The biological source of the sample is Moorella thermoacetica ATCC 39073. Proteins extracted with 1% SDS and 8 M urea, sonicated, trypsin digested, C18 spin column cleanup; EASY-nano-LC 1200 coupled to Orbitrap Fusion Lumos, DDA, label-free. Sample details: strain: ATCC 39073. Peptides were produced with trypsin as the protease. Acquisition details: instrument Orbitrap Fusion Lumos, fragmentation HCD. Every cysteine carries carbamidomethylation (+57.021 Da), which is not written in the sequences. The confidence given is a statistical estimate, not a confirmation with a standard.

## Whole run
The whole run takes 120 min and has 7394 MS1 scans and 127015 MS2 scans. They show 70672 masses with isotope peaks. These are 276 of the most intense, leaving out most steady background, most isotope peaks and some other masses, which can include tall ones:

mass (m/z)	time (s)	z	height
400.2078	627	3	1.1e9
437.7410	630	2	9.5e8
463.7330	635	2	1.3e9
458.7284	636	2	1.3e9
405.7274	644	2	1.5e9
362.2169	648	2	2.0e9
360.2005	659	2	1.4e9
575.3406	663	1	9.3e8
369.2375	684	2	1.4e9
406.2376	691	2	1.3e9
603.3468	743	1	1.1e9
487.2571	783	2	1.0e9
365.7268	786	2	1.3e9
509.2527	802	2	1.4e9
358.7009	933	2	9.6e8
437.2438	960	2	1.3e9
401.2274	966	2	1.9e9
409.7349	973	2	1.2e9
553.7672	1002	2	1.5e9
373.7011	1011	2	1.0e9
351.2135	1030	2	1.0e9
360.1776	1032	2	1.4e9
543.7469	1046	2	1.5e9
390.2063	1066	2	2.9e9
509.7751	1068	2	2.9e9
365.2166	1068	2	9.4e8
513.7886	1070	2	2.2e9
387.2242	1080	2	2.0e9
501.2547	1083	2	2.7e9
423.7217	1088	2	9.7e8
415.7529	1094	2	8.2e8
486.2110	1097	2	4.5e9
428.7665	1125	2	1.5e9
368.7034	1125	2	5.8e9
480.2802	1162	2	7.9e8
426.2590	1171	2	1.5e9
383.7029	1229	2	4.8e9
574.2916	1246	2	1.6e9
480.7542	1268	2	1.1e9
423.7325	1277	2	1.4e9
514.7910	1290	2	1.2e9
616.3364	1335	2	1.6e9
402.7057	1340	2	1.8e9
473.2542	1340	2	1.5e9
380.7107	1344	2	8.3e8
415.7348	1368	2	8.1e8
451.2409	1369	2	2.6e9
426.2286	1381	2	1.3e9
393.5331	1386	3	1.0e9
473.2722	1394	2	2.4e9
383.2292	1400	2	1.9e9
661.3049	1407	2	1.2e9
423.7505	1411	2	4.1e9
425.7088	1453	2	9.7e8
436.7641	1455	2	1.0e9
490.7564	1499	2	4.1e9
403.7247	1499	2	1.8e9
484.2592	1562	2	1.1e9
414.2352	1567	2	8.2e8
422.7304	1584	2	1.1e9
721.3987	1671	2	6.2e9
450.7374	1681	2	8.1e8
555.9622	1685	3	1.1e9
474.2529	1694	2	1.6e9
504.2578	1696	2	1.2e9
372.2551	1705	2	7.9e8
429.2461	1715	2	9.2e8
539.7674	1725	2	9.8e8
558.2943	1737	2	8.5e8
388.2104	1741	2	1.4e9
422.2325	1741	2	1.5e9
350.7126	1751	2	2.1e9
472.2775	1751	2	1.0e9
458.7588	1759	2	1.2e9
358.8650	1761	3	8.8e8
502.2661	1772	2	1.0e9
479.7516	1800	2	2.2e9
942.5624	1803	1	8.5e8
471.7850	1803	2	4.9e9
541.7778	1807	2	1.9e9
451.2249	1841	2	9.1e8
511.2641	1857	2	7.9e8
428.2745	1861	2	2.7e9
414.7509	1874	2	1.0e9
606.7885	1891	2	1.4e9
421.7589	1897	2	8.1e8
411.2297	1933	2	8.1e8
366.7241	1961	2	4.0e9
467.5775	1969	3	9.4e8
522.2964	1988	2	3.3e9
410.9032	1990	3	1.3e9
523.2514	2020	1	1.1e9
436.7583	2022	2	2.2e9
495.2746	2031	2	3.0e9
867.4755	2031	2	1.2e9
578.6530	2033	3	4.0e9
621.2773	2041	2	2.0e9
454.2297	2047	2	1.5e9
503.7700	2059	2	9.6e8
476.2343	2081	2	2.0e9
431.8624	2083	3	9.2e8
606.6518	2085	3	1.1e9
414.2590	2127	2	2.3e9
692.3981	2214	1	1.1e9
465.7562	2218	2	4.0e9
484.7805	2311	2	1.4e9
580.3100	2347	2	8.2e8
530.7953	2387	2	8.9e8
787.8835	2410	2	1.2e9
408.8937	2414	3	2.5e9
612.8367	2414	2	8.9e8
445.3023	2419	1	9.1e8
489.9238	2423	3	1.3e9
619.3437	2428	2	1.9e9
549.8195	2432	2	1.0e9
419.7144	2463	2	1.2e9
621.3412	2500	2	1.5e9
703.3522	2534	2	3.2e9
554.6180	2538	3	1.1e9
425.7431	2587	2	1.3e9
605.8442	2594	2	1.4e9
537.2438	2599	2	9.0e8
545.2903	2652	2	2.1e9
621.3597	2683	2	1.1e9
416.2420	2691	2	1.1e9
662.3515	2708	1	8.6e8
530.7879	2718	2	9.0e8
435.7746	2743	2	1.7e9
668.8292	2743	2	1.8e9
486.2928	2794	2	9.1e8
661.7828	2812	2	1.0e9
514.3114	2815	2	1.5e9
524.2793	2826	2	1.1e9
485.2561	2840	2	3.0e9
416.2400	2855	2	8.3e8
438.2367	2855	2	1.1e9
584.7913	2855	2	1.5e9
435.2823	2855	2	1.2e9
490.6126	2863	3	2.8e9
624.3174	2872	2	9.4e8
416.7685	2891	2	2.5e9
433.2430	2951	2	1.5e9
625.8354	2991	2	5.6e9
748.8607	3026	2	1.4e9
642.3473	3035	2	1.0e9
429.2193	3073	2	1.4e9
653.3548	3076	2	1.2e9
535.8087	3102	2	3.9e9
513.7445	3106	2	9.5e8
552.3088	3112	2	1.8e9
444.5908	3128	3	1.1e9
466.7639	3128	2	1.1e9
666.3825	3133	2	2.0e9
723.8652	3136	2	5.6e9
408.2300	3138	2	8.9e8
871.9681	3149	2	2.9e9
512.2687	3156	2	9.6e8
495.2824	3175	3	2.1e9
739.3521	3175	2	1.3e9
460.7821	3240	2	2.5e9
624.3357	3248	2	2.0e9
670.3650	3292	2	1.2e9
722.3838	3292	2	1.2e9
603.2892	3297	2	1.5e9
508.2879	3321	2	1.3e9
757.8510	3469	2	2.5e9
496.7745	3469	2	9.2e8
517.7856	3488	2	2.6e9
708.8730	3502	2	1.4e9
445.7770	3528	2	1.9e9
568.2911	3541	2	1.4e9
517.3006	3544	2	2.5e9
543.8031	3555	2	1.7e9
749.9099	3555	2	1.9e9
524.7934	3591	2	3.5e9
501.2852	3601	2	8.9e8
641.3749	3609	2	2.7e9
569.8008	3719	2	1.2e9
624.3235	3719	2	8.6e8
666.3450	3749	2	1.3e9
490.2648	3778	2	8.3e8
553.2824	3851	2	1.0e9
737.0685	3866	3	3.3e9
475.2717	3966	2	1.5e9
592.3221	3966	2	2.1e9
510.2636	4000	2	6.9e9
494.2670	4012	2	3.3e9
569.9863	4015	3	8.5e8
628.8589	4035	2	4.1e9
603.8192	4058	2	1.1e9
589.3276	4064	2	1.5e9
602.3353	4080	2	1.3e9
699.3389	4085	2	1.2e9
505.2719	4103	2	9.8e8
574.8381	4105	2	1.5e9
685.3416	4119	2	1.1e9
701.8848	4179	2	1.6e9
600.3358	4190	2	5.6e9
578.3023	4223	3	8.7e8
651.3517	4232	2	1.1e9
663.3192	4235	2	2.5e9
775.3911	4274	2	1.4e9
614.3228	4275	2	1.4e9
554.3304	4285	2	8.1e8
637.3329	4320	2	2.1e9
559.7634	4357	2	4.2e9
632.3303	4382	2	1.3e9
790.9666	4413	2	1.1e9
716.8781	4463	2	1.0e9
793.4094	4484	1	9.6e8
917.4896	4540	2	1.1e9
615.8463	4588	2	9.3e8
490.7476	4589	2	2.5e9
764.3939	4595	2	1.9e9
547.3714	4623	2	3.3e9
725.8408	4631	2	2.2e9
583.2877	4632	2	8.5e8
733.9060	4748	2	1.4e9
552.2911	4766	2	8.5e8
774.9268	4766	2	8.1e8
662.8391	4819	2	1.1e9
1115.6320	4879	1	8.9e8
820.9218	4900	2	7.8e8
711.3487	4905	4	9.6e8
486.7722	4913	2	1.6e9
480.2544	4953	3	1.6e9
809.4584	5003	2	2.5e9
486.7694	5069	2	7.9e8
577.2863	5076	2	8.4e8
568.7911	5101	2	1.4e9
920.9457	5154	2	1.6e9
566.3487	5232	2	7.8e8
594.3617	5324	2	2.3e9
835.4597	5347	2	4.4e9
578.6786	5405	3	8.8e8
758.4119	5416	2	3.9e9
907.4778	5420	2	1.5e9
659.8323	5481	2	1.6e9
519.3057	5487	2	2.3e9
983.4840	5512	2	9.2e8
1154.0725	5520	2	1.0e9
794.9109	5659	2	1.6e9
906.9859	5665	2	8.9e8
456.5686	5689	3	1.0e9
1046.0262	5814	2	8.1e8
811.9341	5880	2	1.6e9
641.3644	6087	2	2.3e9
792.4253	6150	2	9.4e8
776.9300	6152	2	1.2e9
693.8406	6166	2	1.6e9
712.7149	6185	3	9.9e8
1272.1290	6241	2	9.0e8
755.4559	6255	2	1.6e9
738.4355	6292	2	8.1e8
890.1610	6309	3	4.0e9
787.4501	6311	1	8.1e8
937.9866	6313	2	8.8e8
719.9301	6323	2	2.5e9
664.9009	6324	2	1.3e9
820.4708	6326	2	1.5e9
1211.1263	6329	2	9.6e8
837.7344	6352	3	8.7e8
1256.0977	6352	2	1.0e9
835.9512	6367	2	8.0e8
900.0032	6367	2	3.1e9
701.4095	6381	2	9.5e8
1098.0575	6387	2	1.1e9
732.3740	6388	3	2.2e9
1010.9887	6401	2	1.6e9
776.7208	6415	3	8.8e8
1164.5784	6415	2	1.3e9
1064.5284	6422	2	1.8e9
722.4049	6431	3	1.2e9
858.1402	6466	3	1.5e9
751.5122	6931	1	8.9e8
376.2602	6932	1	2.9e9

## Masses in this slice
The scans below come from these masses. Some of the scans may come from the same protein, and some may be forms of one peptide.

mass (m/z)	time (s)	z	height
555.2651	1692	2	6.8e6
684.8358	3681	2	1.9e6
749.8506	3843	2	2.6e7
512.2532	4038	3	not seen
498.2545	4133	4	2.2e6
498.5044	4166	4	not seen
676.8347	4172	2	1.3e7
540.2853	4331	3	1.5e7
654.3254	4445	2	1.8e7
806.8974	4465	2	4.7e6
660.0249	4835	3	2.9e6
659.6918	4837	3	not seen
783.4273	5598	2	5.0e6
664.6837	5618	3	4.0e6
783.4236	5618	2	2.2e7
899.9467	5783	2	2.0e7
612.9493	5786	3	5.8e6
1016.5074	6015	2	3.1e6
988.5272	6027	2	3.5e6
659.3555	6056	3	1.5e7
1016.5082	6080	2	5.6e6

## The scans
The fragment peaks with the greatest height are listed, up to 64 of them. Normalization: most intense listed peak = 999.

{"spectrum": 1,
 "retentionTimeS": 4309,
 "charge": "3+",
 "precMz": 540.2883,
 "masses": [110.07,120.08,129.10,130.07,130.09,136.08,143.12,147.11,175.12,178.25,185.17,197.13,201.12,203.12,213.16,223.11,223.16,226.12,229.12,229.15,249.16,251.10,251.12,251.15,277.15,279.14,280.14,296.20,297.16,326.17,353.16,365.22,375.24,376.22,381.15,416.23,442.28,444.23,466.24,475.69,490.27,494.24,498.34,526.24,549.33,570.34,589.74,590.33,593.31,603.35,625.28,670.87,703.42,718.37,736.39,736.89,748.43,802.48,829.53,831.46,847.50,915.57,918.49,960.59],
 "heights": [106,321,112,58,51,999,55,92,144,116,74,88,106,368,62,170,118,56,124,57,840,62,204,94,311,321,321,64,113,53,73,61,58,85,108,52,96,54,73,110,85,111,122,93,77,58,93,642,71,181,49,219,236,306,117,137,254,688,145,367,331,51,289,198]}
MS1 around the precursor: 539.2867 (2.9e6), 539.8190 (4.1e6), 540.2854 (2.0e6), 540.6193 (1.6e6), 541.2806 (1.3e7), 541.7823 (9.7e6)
Identified fragments: 175.12 -> y1; 498.34 -> y4; 748.43 -> y6; 847.50 -> y7; 960.59 -> y8; 549.33 -> y9++; 670.87 -> y12++; 736.39 -> y13++; 251.12 -> a2; 381.15 -> int GGEH; 110.07 -> Imm-H; 120.08 -> Imm-F; 136.08 -> Imm-Y; 736.89 -> y13++ 13C
Candidates:
1. FMGGEHLVSYPLIR (prob. 0.99)
Source protein: Agmatinase (Moth_1815, Q2RHH4)

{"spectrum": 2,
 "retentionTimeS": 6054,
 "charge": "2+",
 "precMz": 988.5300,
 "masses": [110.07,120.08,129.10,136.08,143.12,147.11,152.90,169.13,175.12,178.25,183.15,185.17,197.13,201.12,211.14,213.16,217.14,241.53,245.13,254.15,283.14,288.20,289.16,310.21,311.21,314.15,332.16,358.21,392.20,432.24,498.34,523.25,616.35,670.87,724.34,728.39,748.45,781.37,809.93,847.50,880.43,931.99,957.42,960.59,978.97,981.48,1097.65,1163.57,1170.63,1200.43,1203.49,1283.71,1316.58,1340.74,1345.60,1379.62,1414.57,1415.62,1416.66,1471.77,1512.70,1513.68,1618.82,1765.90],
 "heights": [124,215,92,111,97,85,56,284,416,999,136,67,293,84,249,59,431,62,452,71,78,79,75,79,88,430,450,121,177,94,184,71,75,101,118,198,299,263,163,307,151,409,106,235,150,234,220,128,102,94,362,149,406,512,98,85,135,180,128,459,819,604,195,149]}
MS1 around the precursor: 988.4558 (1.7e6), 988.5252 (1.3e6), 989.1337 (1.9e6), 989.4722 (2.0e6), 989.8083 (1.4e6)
Against scan 1, this peptide measures about 357.20 Da heavier. Recurring here: scan 1's y1, y4, y7, y8 and y12++.
Identified fragments: 175.12 -> y1; 288.20 -> y2; 498.34 -> y4; 847.50 -> y7; 960.59 -> y8; 1097.65 -> y9; 1283.71 -> y11; 1340.74 -> y12; 670.87 -> y12++; 1471.77 -> y13; 1618.82 -> y14; 809.93 -> y14++; 1765.90 -> y15; 931.99 -> y16++; 211.14 -> b2; 358.21 -> b3; 183.15 -> a2; 392.20 -> int PFF; 110.07 -> Imm-H; 120.08 -> Imm-F; 136.08 -> Imm-Y
Candidates:
1. IPFFMGGEHLVSYPLIR (prob. 0.99)
Source protein: Agmatinase (Moth_1815, Q2RHH4)

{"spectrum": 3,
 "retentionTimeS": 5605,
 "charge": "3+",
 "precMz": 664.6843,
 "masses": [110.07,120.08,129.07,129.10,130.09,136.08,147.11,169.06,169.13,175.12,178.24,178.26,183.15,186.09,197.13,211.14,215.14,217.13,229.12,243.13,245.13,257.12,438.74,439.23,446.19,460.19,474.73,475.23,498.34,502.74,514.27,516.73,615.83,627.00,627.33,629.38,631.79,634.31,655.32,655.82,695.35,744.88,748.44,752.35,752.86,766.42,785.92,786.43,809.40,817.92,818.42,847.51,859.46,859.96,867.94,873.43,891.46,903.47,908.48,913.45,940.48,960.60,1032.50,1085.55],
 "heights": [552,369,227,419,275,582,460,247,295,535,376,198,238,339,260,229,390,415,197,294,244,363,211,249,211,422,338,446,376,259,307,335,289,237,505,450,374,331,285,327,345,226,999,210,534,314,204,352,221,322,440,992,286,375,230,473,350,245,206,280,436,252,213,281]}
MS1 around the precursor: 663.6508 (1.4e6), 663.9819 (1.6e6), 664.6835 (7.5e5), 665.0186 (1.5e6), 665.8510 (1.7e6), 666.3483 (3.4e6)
Compared with scan 2, this peptide measures about 15.99 Da heavier. The peaks in common include that scan's b2, y1, y4, y7 and y8. Shifted by that mass, divided by the ion's charge: that scan's y14++ to 817.92.
Identified fragments: 175.12 -> y1; 498.34 -> y4; 748.44 -> y6; 847.51 -> y7; 960.60 -> y8; 817.92 -> y14++; 891.46 -> y15++; 627.00 -> y16+++; 211.14 -> b2; 516.73 -> b9++; 785.92 -> y14-CH4SO++; 809.40 -> y14-NH3++; 859.46 -> y15-CH4SO++; 634.31 -> b5-H2O; 183.15 -> a2; 110.07 -> Imm-H; 120.08 -> Imm-F; 136.08 -> Imm-Y; 627.33 -> y16+++ 13C; 786.43 -> y14-CH4SO++ 13C; 818.42 -> y14++ 13C; 859.96 -> y15-CH4SO++ 13C
Candidates:
1. IPFFM[Oxidation]GGEHLVSYPLIR (prob. 0.90)
Source protein: Agmatinase (Moth_1815, Q2RHH4)

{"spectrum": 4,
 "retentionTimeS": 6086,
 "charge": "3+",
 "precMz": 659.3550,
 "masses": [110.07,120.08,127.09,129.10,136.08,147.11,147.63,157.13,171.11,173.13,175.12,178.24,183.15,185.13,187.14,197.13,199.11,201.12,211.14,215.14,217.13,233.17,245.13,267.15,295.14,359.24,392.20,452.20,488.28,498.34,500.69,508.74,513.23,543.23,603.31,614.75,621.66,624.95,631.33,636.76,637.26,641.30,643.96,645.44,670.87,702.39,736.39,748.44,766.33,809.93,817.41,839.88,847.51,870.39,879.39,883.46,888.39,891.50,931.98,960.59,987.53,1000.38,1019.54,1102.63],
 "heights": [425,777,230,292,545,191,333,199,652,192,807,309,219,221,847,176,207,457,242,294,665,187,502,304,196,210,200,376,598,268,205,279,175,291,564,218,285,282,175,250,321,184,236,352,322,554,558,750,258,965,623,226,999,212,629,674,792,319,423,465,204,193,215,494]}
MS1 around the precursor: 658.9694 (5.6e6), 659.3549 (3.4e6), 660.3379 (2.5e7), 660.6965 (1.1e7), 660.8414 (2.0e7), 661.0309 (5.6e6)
The same neutral mass as scan 2, in a different charge state. Recurring here: scan 2's b2, y1, y4, y7, y8, y12++, y14++ and y16++.
Identified fragments: 175.12 -> y1; 498.34 -> y4; 748.44 -> y6; 847.51 -> y7; 960.59 -> y8; 670.87 -> y12++; 736.39 -> y13++; 809.93 -> y14++; 883.46 -> y15++; 931.98 -> y16++; 621.66 -> y16+++; 211.14 -> b2; 879.39 -> b8; 508.74 -> b9++; 183.15 -> a2; 392.20 -> int PFF; 110.07 -> Imm-H; 120.08 -> Imm-F; 136.08 -> Imm-Y
Candidates:
1. IPFFMGGEHLVSYPLIR (prob. 0.99)
Source protein: Agmatinase (Moth_1815, Q2RHH4)

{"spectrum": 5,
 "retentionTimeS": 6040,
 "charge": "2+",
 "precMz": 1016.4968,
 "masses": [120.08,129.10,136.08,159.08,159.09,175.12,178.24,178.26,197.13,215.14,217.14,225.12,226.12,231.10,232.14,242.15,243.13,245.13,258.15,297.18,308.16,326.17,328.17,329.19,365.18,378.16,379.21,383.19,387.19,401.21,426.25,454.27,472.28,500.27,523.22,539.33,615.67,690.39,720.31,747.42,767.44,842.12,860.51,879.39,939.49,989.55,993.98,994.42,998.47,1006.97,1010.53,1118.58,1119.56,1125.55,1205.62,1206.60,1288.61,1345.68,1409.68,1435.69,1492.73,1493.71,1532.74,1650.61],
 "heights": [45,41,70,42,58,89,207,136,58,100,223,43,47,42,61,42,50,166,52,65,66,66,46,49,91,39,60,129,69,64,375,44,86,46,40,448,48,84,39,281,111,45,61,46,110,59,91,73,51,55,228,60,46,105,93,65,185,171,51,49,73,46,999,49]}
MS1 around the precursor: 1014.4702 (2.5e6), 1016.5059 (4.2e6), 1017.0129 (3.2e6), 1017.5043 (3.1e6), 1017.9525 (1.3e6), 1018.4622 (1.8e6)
Identified fragments: 175.12 -> y1; 232.14 -> y2; 329.19 -> y3; 426.25 -> y4; 539.33 -> y5; 767.44 -> y7; 939.49 -> y9; 1010.53 -> y10; 1125.55 -> y11; 1288.61 -> y12; 1435.69 -> y13; 1532.74 -> y14; 243.13 -> b2; 401.21 -> b4; 500.27 -> b5; 225.12 -> b2-H2O; 326.17 -> b3-H2O; 383.19 -> b4-H2O; 215.14 -> a2; 472.28 -> a5; 159.08 -> int TG; 197.13 -> int VP; 217.14 -> int PF-CO; 245.13 -> int PF; 258.15 -> int TGV; 120.08 -> Imm-F; 136.08 -> Imm-Y
Candidates:
1. ELTGVPFYDAGDLDLPPGR (prob. 0.90)
Source protein: Agmatinase (Moth_1815, Q2RHH4)

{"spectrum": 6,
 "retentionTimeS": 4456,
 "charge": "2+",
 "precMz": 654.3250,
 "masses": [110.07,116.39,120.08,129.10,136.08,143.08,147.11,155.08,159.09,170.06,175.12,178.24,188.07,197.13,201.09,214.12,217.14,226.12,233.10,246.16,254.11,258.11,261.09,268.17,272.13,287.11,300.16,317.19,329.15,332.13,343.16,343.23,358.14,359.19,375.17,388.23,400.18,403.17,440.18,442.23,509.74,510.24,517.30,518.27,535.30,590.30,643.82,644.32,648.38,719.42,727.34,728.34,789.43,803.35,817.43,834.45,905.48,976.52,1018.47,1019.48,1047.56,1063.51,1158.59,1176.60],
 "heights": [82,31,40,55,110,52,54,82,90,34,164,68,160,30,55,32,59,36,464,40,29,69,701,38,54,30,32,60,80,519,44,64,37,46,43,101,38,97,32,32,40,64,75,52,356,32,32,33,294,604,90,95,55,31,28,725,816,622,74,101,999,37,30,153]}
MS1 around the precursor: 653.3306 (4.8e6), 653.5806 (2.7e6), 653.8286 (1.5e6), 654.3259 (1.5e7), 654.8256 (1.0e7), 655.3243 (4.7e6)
Identified fragments: 175.12 -> y1; 246.16 -> y2; 317.19 -> y3; 388.23 -> y4; 535.30 -> y5; 648.38 -> y6; 719.42 -> y7; 834.45 -> y8; 905.48 -> y9; 976.52 -> y10; 1047.56 -> y11; 1176.60 -> y12; 261.09 -> b2; 332.13 -> b3; 403.17 -> b4; 518.27 -> y5-NH3; 1158.59 -> y12-H2O; 233.10 -> a2; 375.17 -> a4; 143.08 -> int AA; 201.09 -> int EA; 214.12 -> int AAA; 254.11 -> int EAA-H2O; 258.11 -> int AAD; 272.13 -> int EAA; 329.15 -> int AAAD; 343.16 -> int EAAA; 120.08 -> Imm-F
Candidates:
1. MEAAADAIFAAAR (prob. 0.65)
2. MEAAADALFAAAR (prob. 0.35)
Source protein: Agmatinase (Moth_1815, Q2RHH4)

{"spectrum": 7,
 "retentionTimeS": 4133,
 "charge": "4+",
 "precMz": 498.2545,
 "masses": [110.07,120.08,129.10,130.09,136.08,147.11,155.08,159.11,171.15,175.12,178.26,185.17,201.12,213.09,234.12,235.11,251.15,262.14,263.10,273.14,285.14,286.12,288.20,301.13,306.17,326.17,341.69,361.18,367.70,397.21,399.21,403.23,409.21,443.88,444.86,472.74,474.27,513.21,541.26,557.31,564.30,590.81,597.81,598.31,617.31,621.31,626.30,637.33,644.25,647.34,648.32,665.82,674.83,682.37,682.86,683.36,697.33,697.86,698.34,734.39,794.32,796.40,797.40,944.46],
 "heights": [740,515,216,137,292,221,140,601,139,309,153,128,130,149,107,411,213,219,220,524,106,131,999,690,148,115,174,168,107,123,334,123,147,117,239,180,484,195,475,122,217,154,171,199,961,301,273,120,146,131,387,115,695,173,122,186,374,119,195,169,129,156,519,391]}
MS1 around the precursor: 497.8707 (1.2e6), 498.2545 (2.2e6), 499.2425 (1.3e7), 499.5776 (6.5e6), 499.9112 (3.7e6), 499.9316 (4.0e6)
Identified fragments: 175.12 -> y1; 288.20 -> y2; 403.23 -> y3; 474.27 -> y4; 306.17 -> y5++; 682.37 -> y6; 341.69 -> y6++; 797.40 -> y7; 944.46 -> y8; 472.74 -> y8++; 541.26 -> y9++; 361.18 -> y9+++; 597.81 -> y10++; 647.34 -> y11++; 682.86 -> y12++; 301.13 -> b2; 513.21 -> b4; 626.30 -> b5; 697.33 -> b6; 796.40 -> b7; 273.14 -> a2; 213.09 -> int PD; 235.11 -> int FD-CO; 251.15 -> int LH; 263.10 -> int FD; 285.14 -> int HF; 326.17 -> int PDL; 397.21 -> int PDLA; 110.07 -> Imm-H; 120.08 -> Imm-F; 136.08 -> Imm-Y; 598.31 -> y10++ 13C; 683.36 -> y12++ 13C
Candidates:
1. HYPDLAVLHFDAHADLR (prob. 0.99)
Source protein: Agmatinase (Moth_1815, Q2RHH4)

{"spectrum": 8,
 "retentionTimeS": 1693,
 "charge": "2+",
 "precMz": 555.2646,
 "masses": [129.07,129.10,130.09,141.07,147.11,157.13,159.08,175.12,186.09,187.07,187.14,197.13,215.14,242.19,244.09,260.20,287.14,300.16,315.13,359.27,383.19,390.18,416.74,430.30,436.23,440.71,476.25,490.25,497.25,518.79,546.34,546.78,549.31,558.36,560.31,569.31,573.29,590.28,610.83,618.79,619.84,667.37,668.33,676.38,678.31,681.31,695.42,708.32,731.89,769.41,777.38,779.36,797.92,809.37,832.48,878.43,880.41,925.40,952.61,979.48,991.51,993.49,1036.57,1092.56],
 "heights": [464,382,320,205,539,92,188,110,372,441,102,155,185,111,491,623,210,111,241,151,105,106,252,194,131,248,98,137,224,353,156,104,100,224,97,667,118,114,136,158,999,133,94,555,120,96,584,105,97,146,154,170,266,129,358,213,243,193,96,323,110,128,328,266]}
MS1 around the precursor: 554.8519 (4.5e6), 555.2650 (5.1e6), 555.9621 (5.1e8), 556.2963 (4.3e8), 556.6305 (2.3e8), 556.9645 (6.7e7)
Identified fragments: 175.12 -> y1; 925.40 -> y9; 157.13 -> a2
Candidates:
1. LASSDDFAGAR (prob. 0.35)
Source protein: Agmatinase (Moth_1815, Q2RHH4), if the peptide is right

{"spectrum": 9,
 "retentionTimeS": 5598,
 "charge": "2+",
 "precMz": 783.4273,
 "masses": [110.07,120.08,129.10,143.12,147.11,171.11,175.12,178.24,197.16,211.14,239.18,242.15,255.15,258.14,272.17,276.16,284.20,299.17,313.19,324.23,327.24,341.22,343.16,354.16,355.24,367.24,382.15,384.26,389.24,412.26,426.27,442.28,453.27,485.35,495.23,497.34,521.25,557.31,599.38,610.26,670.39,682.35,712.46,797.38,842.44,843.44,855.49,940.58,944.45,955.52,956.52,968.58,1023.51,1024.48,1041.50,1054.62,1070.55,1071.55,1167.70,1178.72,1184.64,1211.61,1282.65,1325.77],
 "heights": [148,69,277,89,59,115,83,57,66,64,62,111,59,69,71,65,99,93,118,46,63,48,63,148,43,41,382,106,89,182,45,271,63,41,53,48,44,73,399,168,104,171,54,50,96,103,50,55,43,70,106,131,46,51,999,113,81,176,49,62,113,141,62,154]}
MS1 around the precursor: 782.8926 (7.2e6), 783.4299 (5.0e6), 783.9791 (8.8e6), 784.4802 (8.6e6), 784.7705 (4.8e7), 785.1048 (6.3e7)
Identified fragments: 175.12 -> y1; 682.35 -> y6; 797.38 -> y7; 944.45 -> y8; 1041.50 -> y9; 521.25 -> y9++; 1211.61 -> y11; 1282.65 -> y12; 171.11 -> b2; 284.20 -> b3; 355.24 -> b4; 412.26 -> b5; 955.52 -> b10; 1024.48 -> y9-NH3; 143.12 -> a2; 327.24 -> a4; 384.26 -> a5; 242.15 -> int LAG; 341.22 -> int VLAG; 120.08 -> Imm-F
Candidates:
1. AVLAGIPFDATTSFR (prob. 0.90)
Source protein: Agmatinase (Moth_1815, Q2RHH4)

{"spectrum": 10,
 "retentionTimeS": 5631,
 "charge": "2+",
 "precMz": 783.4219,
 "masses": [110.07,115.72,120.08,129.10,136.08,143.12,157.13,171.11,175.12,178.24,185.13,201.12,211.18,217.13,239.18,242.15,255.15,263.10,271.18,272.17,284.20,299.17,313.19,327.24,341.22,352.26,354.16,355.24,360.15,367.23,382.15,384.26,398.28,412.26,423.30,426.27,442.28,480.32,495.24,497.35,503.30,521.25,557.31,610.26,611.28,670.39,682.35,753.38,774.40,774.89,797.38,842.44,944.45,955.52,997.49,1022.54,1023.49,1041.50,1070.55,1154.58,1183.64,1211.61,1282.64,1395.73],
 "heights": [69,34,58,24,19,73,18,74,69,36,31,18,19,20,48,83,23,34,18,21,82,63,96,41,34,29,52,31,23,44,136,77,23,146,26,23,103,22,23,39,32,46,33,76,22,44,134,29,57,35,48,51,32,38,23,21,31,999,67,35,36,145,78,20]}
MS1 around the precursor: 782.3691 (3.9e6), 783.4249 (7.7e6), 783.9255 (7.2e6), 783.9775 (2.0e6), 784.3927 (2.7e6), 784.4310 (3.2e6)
Same precursor as scan 9. Shared peaks include scan 9's y1, y6, y7, y8, y9, y9++, y11 and y12.
Identified fragments: 175.12 -> y1; 682.35 -> y6; 797.38 -> y7; 944.45 -> y8; 1041.50 -> y9; 521.25 -> y9++; 1154.58 -> y10; 1211.61 -> y11; 1282.64 -> y12; 1395.73 -> y13; 171.11 -> b2; 284.20 -> b3; 355.24 -> b4; 412.26 -> b5; 955.52 -> b10; 1023.49 -> y9-H2O; 143.12 -> a2; 327.24 -> a4; 384.26 -> a5; 157.13 -> int LA-CO; 185.13 -> int LA; 242.15 -> int LAG; 263.10 -> int FD; 341.22 -> int VLAG; 360.15 -> int PFD; 120.08 -> Imm-F
Candidates:
1. AVLAGIPFDATTSFR (prob. 0.99)
Source protein: Agmatinase (Moth_1815, Q2RHH4)

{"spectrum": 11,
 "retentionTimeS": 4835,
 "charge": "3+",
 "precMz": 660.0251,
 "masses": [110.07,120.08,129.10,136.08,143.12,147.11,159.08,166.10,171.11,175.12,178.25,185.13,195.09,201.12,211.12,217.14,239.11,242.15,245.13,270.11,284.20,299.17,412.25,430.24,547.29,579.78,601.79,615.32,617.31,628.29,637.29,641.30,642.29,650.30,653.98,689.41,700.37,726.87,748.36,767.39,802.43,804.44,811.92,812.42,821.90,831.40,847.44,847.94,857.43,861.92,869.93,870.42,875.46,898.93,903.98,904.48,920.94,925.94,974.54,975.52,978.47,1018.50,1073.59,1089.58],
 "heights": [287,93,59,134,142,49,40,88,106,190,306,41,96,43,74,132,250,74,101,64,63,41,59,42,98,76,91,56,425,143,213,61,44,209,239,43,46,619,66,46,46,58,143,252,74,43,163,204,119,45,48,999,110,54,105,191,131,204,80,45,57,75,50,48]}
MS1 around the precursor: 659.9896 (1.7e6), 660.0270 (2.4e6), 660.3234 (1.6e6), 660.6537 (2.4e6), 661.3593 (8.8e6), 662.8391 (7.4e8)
Identified fragments: 175.12 -> y1; 430.24 -> y4; 547.29 -> y10++; 726.87 -> y13++; 811.92 -> y15++; 847.44 -> y16++; 903.98 -> y17++; 171.11 -> b2; 284.20 -> b3; 412.25 -> b5; 802.43 -> y7-H2O; 143.12 -> a2; 242.15 -> int LAG; 120.08 -> Imm-F; 812.42 -> y15++ 13C; 847.94 -> y16++ 13C; 904.48 -> y17++ 13C
Candidates:
1. AVLAGIPFDATTSFRPGTR with an M+1 precursor (prob. 0.90)
Source protein: Agmatinase (Moth_1815, Q2RHH4)

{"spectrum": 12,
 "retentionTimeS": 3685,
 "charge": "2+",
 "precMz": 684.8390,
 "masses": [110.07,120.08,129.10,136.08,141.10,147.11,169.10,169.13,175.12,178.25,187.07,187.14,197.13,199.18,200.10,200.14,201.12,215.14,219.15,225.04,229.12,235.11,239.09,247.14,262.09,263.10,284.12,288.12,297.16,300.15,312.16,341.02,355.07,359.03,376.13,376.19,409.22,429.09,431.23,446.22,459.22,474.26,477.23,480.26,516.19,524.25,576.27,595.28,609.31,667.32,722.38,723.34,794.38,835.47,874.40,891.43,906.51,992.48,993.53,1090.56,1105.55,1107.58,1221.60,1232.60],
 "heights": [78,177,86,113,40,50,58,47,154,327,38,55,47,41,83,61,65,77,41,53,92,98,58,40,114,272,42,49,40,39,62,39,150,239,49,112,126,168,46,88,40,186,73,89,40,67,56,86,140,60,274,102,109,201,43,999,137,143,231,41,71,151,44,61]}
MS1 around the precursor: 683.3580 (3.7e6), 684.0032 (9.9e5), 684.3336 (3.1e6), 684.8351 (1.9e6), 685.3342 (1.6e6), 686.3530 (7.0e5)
Identified fragments: 175.12 -> y1; 480.26 -> y4; 609.31 -> y5; 722.38 -> y6; 835.47 -> y7; 906.51 -> y8; 993.53 -> y9; 1107.58 -> y10; 262.09 -> b2; 376.13 -> b3; 1090.56 -> y10-NH3; 516.19 -> b5-H2O; 300.15 -> int LEG; 120.08 -> Imm-F
Candidates:
1. M[Oxidation]NNSAILEGFTR (prob. 0.90)
Source protein: Agmatinase (Moth_1815, Q2RHH4)
Another precursor seems to contribute: FDLTPAQADAYR/2 at m/z 684.33, with 263.10 -> b2; 376.19 -> b3; 409.22 -> y3; 477.23 -> b4; 595.28 -> y5; 723.34 -> y6; 794.38 -> y7; 891.43 -> y8; 992.48 -> y9

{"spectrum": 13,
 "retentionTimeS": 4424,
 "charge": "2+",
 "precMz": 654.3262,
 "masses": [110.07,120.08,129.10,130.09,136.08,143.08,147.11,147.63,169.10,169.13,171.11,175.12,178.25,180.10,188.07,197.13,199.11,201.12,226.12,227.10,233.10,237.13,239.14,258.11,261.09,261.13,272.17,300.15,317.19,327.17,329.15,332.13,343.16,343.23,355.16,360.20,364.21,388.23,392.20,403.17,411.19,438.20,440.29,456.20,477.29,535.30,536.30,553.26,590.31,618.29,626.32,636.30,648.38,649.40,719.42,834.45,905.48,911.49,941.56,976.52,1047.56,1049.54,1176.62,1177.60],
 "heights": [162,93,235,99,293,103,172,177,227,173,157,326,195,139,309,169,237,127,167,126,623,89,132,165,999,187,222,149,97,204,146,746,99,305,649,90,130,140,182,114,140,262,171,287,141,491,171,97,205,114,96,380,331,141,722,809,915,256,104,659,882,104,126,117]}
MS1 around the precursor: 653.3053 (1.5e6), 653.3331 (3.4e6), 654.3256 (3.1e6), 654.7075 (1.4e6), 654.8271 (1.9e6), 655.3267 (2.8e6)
Identified fragments: 175.12 -> y1; 317.19 -> y3; 388.23 -> y4; 535.30 -> y5; 648.38 -> y6; 719.42 -> y7; 834.45 -> y8; 905.48 -> y9; 976.52 -> y10; 1047.56 -> y11; 261.09 -> b2; 332.13 -> b3; 403.17 -> b4; 233.10 -> a2; 143.08 -> int AA; 258.11 -> int AAD; 300.15 -> int DAI; 329.15 -> int AAAD; 343.16 -> int EAAA; 120.08 -> Imm-F
Candidates:
1. MEAAADAIFAAAR (prob. 0.65)
2. MEAAADALFAAAR (prob. 0.35)
Source protein: Agmatinase (Moth_1815, Q2RHH4)

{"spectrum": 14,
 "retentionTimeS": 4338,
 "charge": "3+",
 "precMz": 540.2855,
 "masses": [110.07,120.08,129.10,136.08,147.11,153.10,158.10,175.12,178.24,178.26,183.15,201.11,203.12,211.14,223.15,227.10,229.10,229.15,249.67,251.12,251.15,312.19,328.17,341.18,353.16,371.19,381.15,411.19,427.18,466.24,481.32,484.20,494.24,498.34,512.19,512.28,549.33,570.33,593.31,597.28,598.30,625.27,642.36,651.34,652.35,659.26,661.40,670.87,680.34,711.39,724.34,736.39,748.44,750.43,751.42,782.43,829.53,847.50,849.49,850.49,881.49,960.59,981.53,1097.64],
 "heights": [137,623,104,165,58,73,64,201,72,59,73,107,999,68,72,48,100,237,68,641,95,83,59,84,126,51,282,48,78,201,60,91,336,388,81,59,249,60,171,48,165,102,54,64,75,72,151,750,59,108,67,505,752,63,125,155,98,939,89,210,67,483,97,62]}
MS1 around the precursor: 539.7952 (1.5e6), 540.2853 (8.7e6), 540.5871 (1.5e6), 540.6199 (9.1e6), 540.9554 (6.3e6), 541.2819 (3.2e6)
The same precursor as scan 1 and at about the same time. The peaks in common include that scan's y1, y4, y6, y7, y8, y9++, y12++ and y13++.
Identified fragments: 175.12 -> y1; 498.34 -> y4; 249.67 -> y4++; 661.40 -> y5; 748.44 -> y6; 847.50 -> y7; 960.59 -> y8; 549.33 -> y9++; 642.36 -> y11++; 670.87 -> y12++; 736.39 -> y13++; 659.26 -> b6; 481.32 -> y4-NH3; 251.12 -> a2; 183.15 -> int PL-CO; 211.14 -> int PL; 223.15 -> int HL-CO; 251.15 -> int HL; 381.15 -> int GGEH; 110.07 -> Imm-H; 120.08 -> Imm-F; 136.08 -> Imm-Y
Candidates:
1. FMGGEHLVSYPLIR (prob. 0.99)
Source protein: Agmatinase (Moth_1815, Q2RHH4)

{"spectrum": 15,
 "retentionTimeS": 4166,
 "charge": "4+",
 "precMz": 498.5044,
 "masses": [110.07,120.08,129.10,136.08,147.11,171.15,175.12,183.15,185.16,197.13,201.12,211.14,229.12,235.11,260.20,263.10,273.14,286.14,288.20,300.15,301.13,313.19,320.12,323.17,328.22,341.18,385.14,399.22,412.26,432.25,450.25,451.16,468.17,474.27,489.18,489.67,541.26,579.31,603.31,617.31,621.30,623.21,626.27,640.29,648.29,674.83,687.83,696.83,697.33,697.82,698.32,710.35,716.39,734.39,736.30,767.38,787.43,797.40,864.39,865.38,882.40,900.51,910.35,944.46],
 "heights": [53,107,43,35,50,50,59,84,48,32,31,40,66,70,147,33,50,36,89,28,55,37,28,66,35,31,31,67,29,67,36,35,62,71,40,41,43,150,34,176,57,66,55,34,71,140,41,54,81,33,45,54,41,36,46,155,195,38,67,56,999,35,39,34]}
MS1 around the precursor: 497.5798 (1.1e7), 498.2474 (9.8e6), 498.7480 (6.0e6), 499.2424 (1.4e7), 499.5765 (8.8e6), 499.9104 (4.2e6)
Identified fragments: 175.12 -> y1; 288.20 -> y2; 474.27 -> y4; 797.40 -> y7; 944.46 -> y8; 541.26 -> y9++; 301.13 -> b2; 697.33 -> b6; 273.14 -> a2; 110.07 -> Imm-H; 120.08 -> Imm-F; 136.08 -> Imm-Y
Candidates:
1. HYPDLAVLHFDAHADLR with an M+1 precursor (prob. 0.90)
Source protein: Agmatinase (Moth_1815, Q2RHH4)

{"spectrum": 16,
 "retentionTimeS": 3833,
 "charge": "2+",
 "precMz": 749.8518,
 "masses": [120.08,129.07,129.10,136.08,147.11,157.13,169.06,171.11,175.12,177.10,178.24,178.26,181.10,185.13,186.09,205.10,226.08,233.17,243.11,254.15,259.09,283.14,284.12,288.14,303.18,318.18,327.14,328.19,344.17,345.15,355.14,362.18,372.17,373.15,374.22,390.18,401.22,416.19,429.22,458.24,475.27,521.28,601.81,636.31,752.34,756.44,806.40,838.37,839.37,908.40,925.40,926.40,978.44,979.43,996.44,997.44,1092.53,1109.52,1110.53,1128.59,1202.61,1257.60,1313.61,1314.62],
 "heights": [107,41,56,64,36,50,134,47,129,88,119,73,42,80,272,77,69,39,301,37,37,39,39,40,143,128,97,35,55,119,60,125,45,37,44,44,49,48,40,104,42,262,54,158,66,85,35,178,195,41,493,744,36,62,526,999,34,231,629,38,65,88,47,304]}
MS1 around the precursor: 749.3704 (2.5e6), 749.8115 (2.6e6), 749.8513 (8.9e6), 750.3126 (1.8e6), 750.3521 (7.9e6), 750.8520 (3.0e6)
Identified fragments: 175.12 -> y1; 303.18 -> y3; 374.22 -> y4; 521.28 -> y5; 636.31 -> y6; 838.37 -> y8; 925.40 -> y9; 996.44 -> y10; 1109.52 -> y11; 1313.61 -> y13; 186.09 -> b2; 243.11 -> b3; 390.18 -> b4; 169.06 -> b2-NH3; 226.08 -> b3-NH3; 373.15 -> b4-NH3; 362.18 -> a4; 318.18 -> int GFL; 120.08 -> Imm-F
Candidates:
1. GQGFLASSDDFAGAR (prob. 0.99)
Source protein: Agmatinase (Moth_1815, Q2RHH4)

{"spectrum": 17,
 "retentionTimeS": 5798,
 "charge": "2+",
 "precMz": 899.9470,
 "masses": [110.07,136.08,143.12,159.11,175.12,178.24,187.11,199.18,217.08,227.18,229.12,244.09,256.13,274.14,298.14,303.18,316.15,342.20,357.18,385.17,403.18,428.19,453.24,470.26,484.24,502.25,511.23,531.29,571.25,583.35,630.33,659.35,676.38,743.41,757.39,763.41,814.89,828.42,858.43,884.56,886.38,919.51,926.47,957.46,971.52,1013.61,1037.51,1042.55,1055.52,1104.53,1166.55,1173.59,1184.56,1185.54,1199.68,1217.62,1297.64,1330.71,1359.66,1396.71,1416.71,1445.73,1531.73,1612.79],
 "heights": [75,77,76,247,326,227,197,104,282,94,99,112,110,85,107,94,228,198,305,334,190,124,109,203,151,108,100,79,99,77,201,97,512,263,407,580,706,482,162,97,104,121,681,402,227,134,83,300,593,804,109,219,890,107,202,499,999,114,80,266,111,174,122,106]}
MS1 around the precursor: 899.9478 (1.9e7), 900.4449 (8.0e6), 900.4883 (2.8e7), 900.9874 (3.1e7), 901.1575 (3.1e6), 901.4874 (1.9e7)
Identified fragments: 175.12 -> y1; 303.18 -> y2; 676.38 -> y5; 763.41 -> y6; 926.47 -> y7; 1055.52 -> y8; 1184.56 -> y9; 1297.64 -> y10; 1396.71 -> y11; 1612.79 -> y13; 187.11 -> b2; 274.14 -> b3; 403.18 -> b4; 502.25 -> b5; 659.35 -> y5-NH3; 1037.51 -> y8-H2O; 1166.55 -> y9-H2O; 256.13 -> b3-H2O; 385.17 -> b4-H2O; 484.24 -> b5-H2O; 159.11 -> a2; 217.08 -> int SE; 229.12 -> int EV; 298.14 -> int VSE-H2O; 316.15 -> int VSE; 342.20 -> int EVL; 136.08 -> Imm-Y
Candidates:
1. SVSEVLEEYSPYLQR (prob. 0.99)
Source protein: Agmatinase (Moth_1815, Q2RHH4)
Another precursor seems to contribute: ILQDLLFEAPEVQER/2 at m/z 900.48, with 227.18 -> b2; 470.26 -> b4; 531.29 -> y4; 757.39 -> y6; 828.42 -> y7; 957.46 -> y8; 1104.53 -> y9; 1217.62 -> y10; 1330.71 -> y11; 1445.73 -> y12

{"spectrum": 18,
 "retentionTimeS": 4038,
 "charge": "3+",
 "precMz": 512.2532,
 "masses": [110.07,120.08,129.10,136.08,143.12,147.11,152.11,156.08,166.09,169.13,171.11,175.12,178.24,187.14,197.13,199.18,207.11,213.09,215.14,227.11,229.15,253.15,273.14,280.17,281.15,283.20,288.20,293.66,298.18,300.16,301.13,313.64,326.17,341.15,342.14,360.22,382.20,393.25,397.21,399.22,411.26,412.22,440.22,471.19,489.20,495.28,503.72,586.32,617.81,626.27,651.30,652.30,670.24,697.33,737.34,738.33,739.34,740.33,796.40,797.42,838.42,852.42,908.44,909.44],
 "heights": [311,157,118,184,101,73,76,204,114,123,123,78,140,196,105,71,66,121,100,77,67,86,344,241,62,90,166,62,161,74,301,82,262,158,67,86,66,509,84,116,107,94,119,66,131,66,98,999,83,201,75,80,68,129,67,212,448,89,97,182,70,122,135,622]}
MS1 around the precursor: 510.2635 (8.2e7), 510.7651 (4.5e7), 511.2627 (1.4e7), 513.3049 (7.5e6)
Compared with scan 7, the neutral mass is about 455.25 Da lighter. Shared peaks include that scan's b2, b6 and b7. Shifted by that mass, divided by the ion's charge: scan 7's y6 to 227.11 (y2 here), y7 to 342.14 (y3 here), y8 to 489.20 (y4 here), y9++ to 313.64 (y5++ here).
Identified fragments: 156.08 -> y1; 227.11 -> y2; 342.14 -> y3; 489.20 -> y4; 626.27 -> y5; 313.64 -> y5++; 739.34 -> y6; 838.42 -> y7; 909.44 -> y8; 617.81 -> y11++; 301.13 -> b2; 697.33 -> b6; 796.40 -> b7; 471.19 -> y4-H2O; 273.14 -> a2; 300.16 -> int DLA; 326.17 -> int PDL; 397.21 -> int PDLA; 399.22 -> int DLAV; 110.07 -> Imm-H; 120.08 -> Imm-F; 136.08 -> Imm-Y
Candidates:
1. HYPDLAVLHFDAH (prob. 0.99)
Source protein: Agmatinase (Moth_1815, Q2RHH4)

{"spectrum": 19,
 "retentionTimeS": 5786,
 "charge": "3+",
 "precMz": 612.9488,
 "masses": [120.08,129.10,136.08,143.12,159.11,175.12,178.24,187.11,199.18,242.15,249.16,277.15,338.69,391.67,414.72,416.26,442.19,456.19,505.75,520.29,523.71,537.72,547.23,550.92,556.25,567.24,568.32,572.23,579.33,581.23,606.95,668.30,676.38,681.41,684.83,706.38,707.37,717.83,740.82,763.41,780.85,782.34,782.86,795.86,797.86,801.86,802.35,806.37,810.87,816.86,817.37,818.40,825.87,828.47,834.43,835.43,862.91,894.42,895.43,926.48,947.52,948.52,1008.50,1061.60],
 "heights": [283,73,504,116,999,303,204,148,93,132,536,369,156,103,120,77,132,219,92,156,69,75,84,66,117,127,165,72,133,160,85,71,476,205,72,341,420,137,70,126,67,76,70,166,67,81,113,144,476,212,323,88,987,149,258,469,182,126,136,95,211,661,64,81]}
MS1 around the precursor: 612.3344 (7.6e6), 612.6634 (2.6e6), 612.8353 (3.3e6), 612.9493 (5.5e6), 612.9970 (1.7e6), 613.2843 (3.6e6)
Against scan 17, the neutral mass is about 37.95 Da heavier. The peaks in common include that scan's b2, y1, y5, y6 and y7.
Identified fragments: 175.12 -> y1; 416.26 -> y3; 579.33 -> y4; 676.38 -> y5; 338.69 -> y5++; 763.41 -> y6; 926.48 -> y7; 668.30 -> y10++; 717.83 -> y11++; 825.87 -> y13++; 550.92 -> y13+++; 187.11 -> b2; 816.86 -> y13-H2O++; 159.11 -> a2; 606.95 -> precursor-H2O+++; 136.08 -> Imm-Y; 817.37 -> y13-H2O++ 13C
Candidates:
1. SVSEVLEEYSPYLQR + a calcium ion in place of two protons (+37.947 Da) (site open) (prob. 0.90)
Source protein: Agmatinase (Moth_1815, Q2RHH4)

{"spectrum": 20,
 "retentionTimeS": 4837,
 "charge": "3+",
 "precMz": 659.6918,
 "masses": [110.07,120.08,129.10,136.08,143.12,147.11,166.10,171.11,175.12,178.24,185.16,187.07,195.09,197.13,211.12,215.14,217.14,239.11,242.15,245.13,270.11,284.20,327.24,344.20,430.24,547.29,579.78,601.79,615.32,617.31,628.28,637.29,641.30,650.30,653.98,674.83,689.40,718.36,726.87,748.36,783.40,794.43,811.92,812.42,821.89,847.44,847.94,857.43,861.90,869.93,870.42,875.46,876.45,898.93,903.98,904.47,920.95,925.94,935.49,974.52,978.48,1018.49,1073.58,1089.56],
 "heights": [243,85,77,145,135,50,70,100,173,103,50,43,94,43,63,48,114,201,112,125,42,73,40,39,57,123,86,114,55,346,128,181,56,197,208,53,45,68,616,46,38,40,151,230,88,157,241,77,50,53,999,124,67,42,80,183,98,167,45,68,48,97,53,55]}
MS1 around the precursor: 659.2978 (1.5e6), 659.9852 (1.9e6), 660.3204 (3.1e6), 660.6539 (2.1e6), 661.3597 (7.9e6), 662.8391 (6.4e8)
Against scan 9, this peptide measures about 411.21 Da heavier. The peaks in common include that scan's b2, b3 and y1. Shifted by that mass, divided by the ion's charge: that scan's y9++ to 726.87 (y13++ here).
Identified fragments: 175.12 -> y1; 430.24 -> y4; 547.29 -> y10++; 726.87 -> y13++; 783.40 -> y14++; 811.92 -> y15++; 847.44 -> y16++; 903.98 -> y17++; 171.11 -> b2; 284.20 -> b3; 904.47 -> y8-NH3; 718.36 -> y13-NH3++; 143.12 -> a2; 242.15 -> int LAG; 120.08 -> Imm-F; 847.94 -> y16++ 13C
Candidates:
1. AVLAGIPFDATTSFRPGTR (prob. 0.90)
Source protein: Agmatinase (Moth_1815, Q2RHH4)

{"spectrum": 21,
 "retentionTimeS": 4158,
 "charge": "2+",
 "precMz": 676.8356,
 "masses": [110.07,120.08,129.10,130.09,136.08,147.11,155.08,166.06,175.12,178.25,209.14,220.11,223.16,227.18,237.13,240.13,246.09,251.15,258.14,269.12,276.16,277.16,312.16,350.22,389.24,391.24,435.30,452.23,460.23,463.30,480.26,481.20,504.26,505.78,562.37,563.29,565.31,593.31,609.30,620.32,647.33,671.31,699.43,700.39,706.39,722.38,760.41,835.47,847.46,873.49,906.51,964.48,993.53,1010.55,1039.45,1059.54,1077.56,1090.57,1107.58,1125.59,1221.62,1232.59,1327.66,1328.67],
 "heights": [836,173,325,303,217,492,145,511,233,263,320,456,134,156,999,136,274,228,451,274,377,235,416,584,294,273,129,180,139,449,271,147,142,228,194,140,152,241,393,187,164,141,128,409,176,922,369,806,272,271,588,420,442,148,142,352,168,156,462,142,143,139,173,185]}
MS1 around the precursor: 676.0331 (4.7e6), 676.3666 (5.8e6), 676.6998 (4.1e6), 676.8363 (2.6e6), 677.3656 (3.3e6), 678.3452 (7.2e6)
Against scan 12, the neutral mass is about 16.01 Da lighter. Recurring here: that scan's y1, y4, y5, y6, y7, y8, y9 and y10.
Identified fragments: 175.12 -> y1; 480.26 -> y4; 609.30 -> y5; 722.38 -> y6; 835.47 -> y7; 906.51 -> y8; 993.53 -> y9; 1107.58 -> y10; 1221.62 -> y11; 246.09 -> b2; 120.08 -> Imm-F
Candidates:
1. MNNSAILEGFTR (prob. 0.99)
Source protein: Agmatinase (Moth_1815, Q2RHH4)
Another precursor seems to contribute: VHLIVHPGNPDFPVDIEK/3 at m/z 676.03, with 147.11 -> y1; 237.13 -> b2; 276.16 -> y2; 350.22 -> b3; 389.24 -> y3; 463.30 -> b4; 504.26 -> y4; 562.37 -> b5; 699.43 -> b6; 700.39 -> y6; 847.46 -> y7; 1059.54 -> y9; 1327.66 -> y12

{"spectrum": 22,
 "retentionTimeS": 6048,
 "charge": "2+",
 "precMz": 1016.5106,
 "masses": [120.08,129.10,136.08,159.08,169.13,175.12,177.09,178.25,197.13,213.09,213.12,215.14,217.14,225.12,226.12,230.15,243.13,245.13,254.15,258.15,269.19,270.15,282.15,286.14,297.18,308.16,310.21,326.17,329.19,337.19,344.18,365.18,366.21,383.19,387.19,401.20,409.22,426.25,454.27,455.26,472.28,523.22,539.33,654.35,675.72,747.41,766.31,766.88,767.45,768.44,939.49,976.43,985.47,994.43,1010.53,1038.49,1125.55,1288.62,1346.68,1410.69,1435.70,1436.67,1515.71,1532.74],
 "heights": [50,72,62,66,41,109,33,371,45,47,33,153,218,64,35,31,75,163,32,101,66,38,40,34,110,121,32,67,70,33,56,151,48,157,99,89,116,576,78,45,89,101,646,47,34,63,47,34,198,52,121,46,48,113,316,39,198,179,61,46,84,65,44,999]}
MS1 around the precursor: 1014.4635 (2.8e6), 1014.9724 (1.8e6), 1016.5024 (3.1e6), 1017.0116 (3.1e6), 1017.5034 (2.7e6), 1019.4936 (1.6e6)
The same precursor as scan 5 and at about the same time. Recurring here: that scan's y5, y7, y9, y10, y11, y12, y13 and y14.
Identified fragments: 175.12 -> y1; 329.19 -> y3; 426.25 -> y4; 539.33 -> y5; 654.35 -> y6; 767.45 -> y7; 939.49 -> y9; 1010.53 -> y10; 1125.55 -> y11; 1288.62 -> y12; 1435.70 -> y13; 1532.74 -> y14; 766.88 -> y14++; 243.13 -> b2; 344.18 -> b3; 401.20 -> b4; 409.22 -> y4-NH3; 1515.71 -> y14-NH3; 225.12 -> b2-H2O; 326.17 -> b3-H2O; 383.19 -> b4-H2O; 215.14 -> a2; 159.08 -> int TG; 169.13 -> int VP-CO; 197.13 -> int VP; 217.14 -> int PF-CO; 245.13 -> int PF; 254.15 -> int GVP; 258.15 -> int TGV; 286.14 -> int GDL; 523.22 -> int PFYD; 120.08 -> Imm-F; 136.08 -> Imm-Y
Candidates:
1. ELTGVPFYDAGDLDLPPGR (prob. 0.99)
Source protein: Agmatinase (Moth_1815, Q2RHH4)

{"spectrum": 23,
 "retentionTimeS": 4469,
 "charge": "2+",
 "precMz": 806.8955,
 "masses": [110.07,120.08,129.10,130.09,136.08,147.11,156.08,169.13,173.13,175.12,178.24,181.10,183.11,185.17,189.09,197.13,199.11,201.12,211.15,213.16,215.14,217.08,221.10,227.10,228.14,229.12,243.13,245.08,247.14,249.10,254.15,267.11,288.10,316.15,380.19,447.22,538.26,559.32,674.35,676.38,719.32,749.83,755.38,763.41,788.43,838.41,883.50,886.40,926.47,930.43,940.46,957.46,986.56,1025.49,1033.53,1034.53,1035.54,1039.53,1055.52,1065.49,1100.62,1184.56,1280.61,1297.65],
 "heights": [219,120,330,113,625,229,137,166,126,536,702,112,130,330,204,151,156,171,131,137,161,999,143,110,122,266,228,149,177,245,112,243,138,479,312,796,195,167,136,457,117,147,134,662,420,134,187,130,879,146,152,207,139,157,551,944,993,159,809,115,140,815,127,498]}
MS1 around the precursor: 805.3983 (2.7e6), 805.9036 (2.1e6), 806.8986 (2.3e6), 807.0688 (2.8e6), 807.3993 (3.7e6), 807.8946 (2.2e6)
Relative to scan 17, this peptide measures about 186.10 Da lighter. Recurring here: scan 17's y1, y5, y6, y7, y8, y9 and y10. Moved by the same mass: that scan's b4 to 217.08 (b2 here), b5 to 316.15 (b3 here).
Identified fragments: 175.12 -> y1; 676.38 -> y5; 763.41 -> y6; 926.47 -> y7; 1055.52 -> y8; 1184.56 -> y9; 1297.65 -> y10; 217.08 -> b2; 316.15 -> b3; 1280.61 -> y10-NH3; 189.09 -> a2; 136.08 -> Imm-Y
Candidates:
1. SEVLEEYSPYLQR (prob. 0.99)
Source protein: Agmatinase (Moth_1815, Q2RHH4)

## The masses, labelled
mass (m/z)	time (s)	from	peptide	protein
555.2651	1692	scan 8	LASSDDFAGAR (only a guess)	Agmatinase (Q2RHH4), if the peptide is right
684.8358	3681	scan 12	M[Oxidation]NNSAILEGFTR	Agmatinase (Q2RHH4)
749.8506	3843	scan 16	GQGFLASSDDFAGAR	Agmatinase (Q2RHH4)
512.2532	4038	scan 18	HYPDLAVLHFDAH	Agmatinase (Q2RHH4)
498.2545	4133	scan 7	HYPDLAVLHFDAHADLR	Agmatinase (Q2RHH4)
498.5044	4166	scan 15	HYPDLAVLHFDAHADLR with an M+1 precursor	Agmatinase (Q2RHH4)
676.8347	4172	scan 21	MNNSAILEGFTR	Agmatinase (Q2RHH4)
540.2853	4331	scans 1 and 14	FMGGEHLVSYPLIR	Agmatinase (Q2RHH4)
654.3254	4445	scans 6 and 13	MEAAADAIFAAAR (I or L uncertain)	Agmatinase (Q2RHH4)
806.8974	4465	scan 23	SEVLEEYSPYLQR	Agmatinase (Q2RHH4)
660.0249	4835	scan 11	AVLAGIPFDATTSFRPGTR with an M+1 precursor	Agmatinase (Q2RHH4)
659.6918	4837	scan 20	AVLAGIPFDATTSFRPGTR	Agmatinase (Q2RHH4)
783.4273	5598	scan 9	AVLAGIPFDATTSFR	Agmatinase (Q2RHH4)
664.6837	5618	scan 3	IPFFM[Oxidation]GGEHLVSYPLIR	Agmatinase (Q2RHH4)
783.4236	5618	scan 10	AVLAGIPFDATTSFR	Agmatinase (Q2RHH4)
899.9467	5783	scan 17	SVSEVLEEYSPYLQR	Agmatinase (Q2RHH4)
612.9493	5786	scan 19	SVSEVLEEYSPYLQR plus a calcium ion in place of two protons (+37.947 Da), site not determined	Agmatinase (Q2RHH4)
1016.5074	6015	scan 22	ELTGVPFYDAGDLDLPPGR	Agmatinase (Q2RHH4)
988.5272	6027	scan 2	IPFFMGGEHLVSYPLIR	Agmatinase (Q2RHH4)
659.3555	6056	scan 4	IPFFMGGEHLVSYPLIR	Agmatinase (Q2RHH4)
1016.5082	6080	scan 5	ELTGVPFYDAGDLDLPPGR	Agmatinase (Q2RHH4)

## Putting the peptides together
- Scans 1, 2, 3, 4, 5, 6, 7, 9, 10, 11, 12, 13, 14, 15, 16, 17, 18, 19, 20, 21, 22 and 23: 12 peptides of Agmatinase (Moth_1815, Q2RHH4). These scans cover residues 1-46, 54-87, 95-124 and 129-145 of its 296 residues. Scan 8 may belong here too.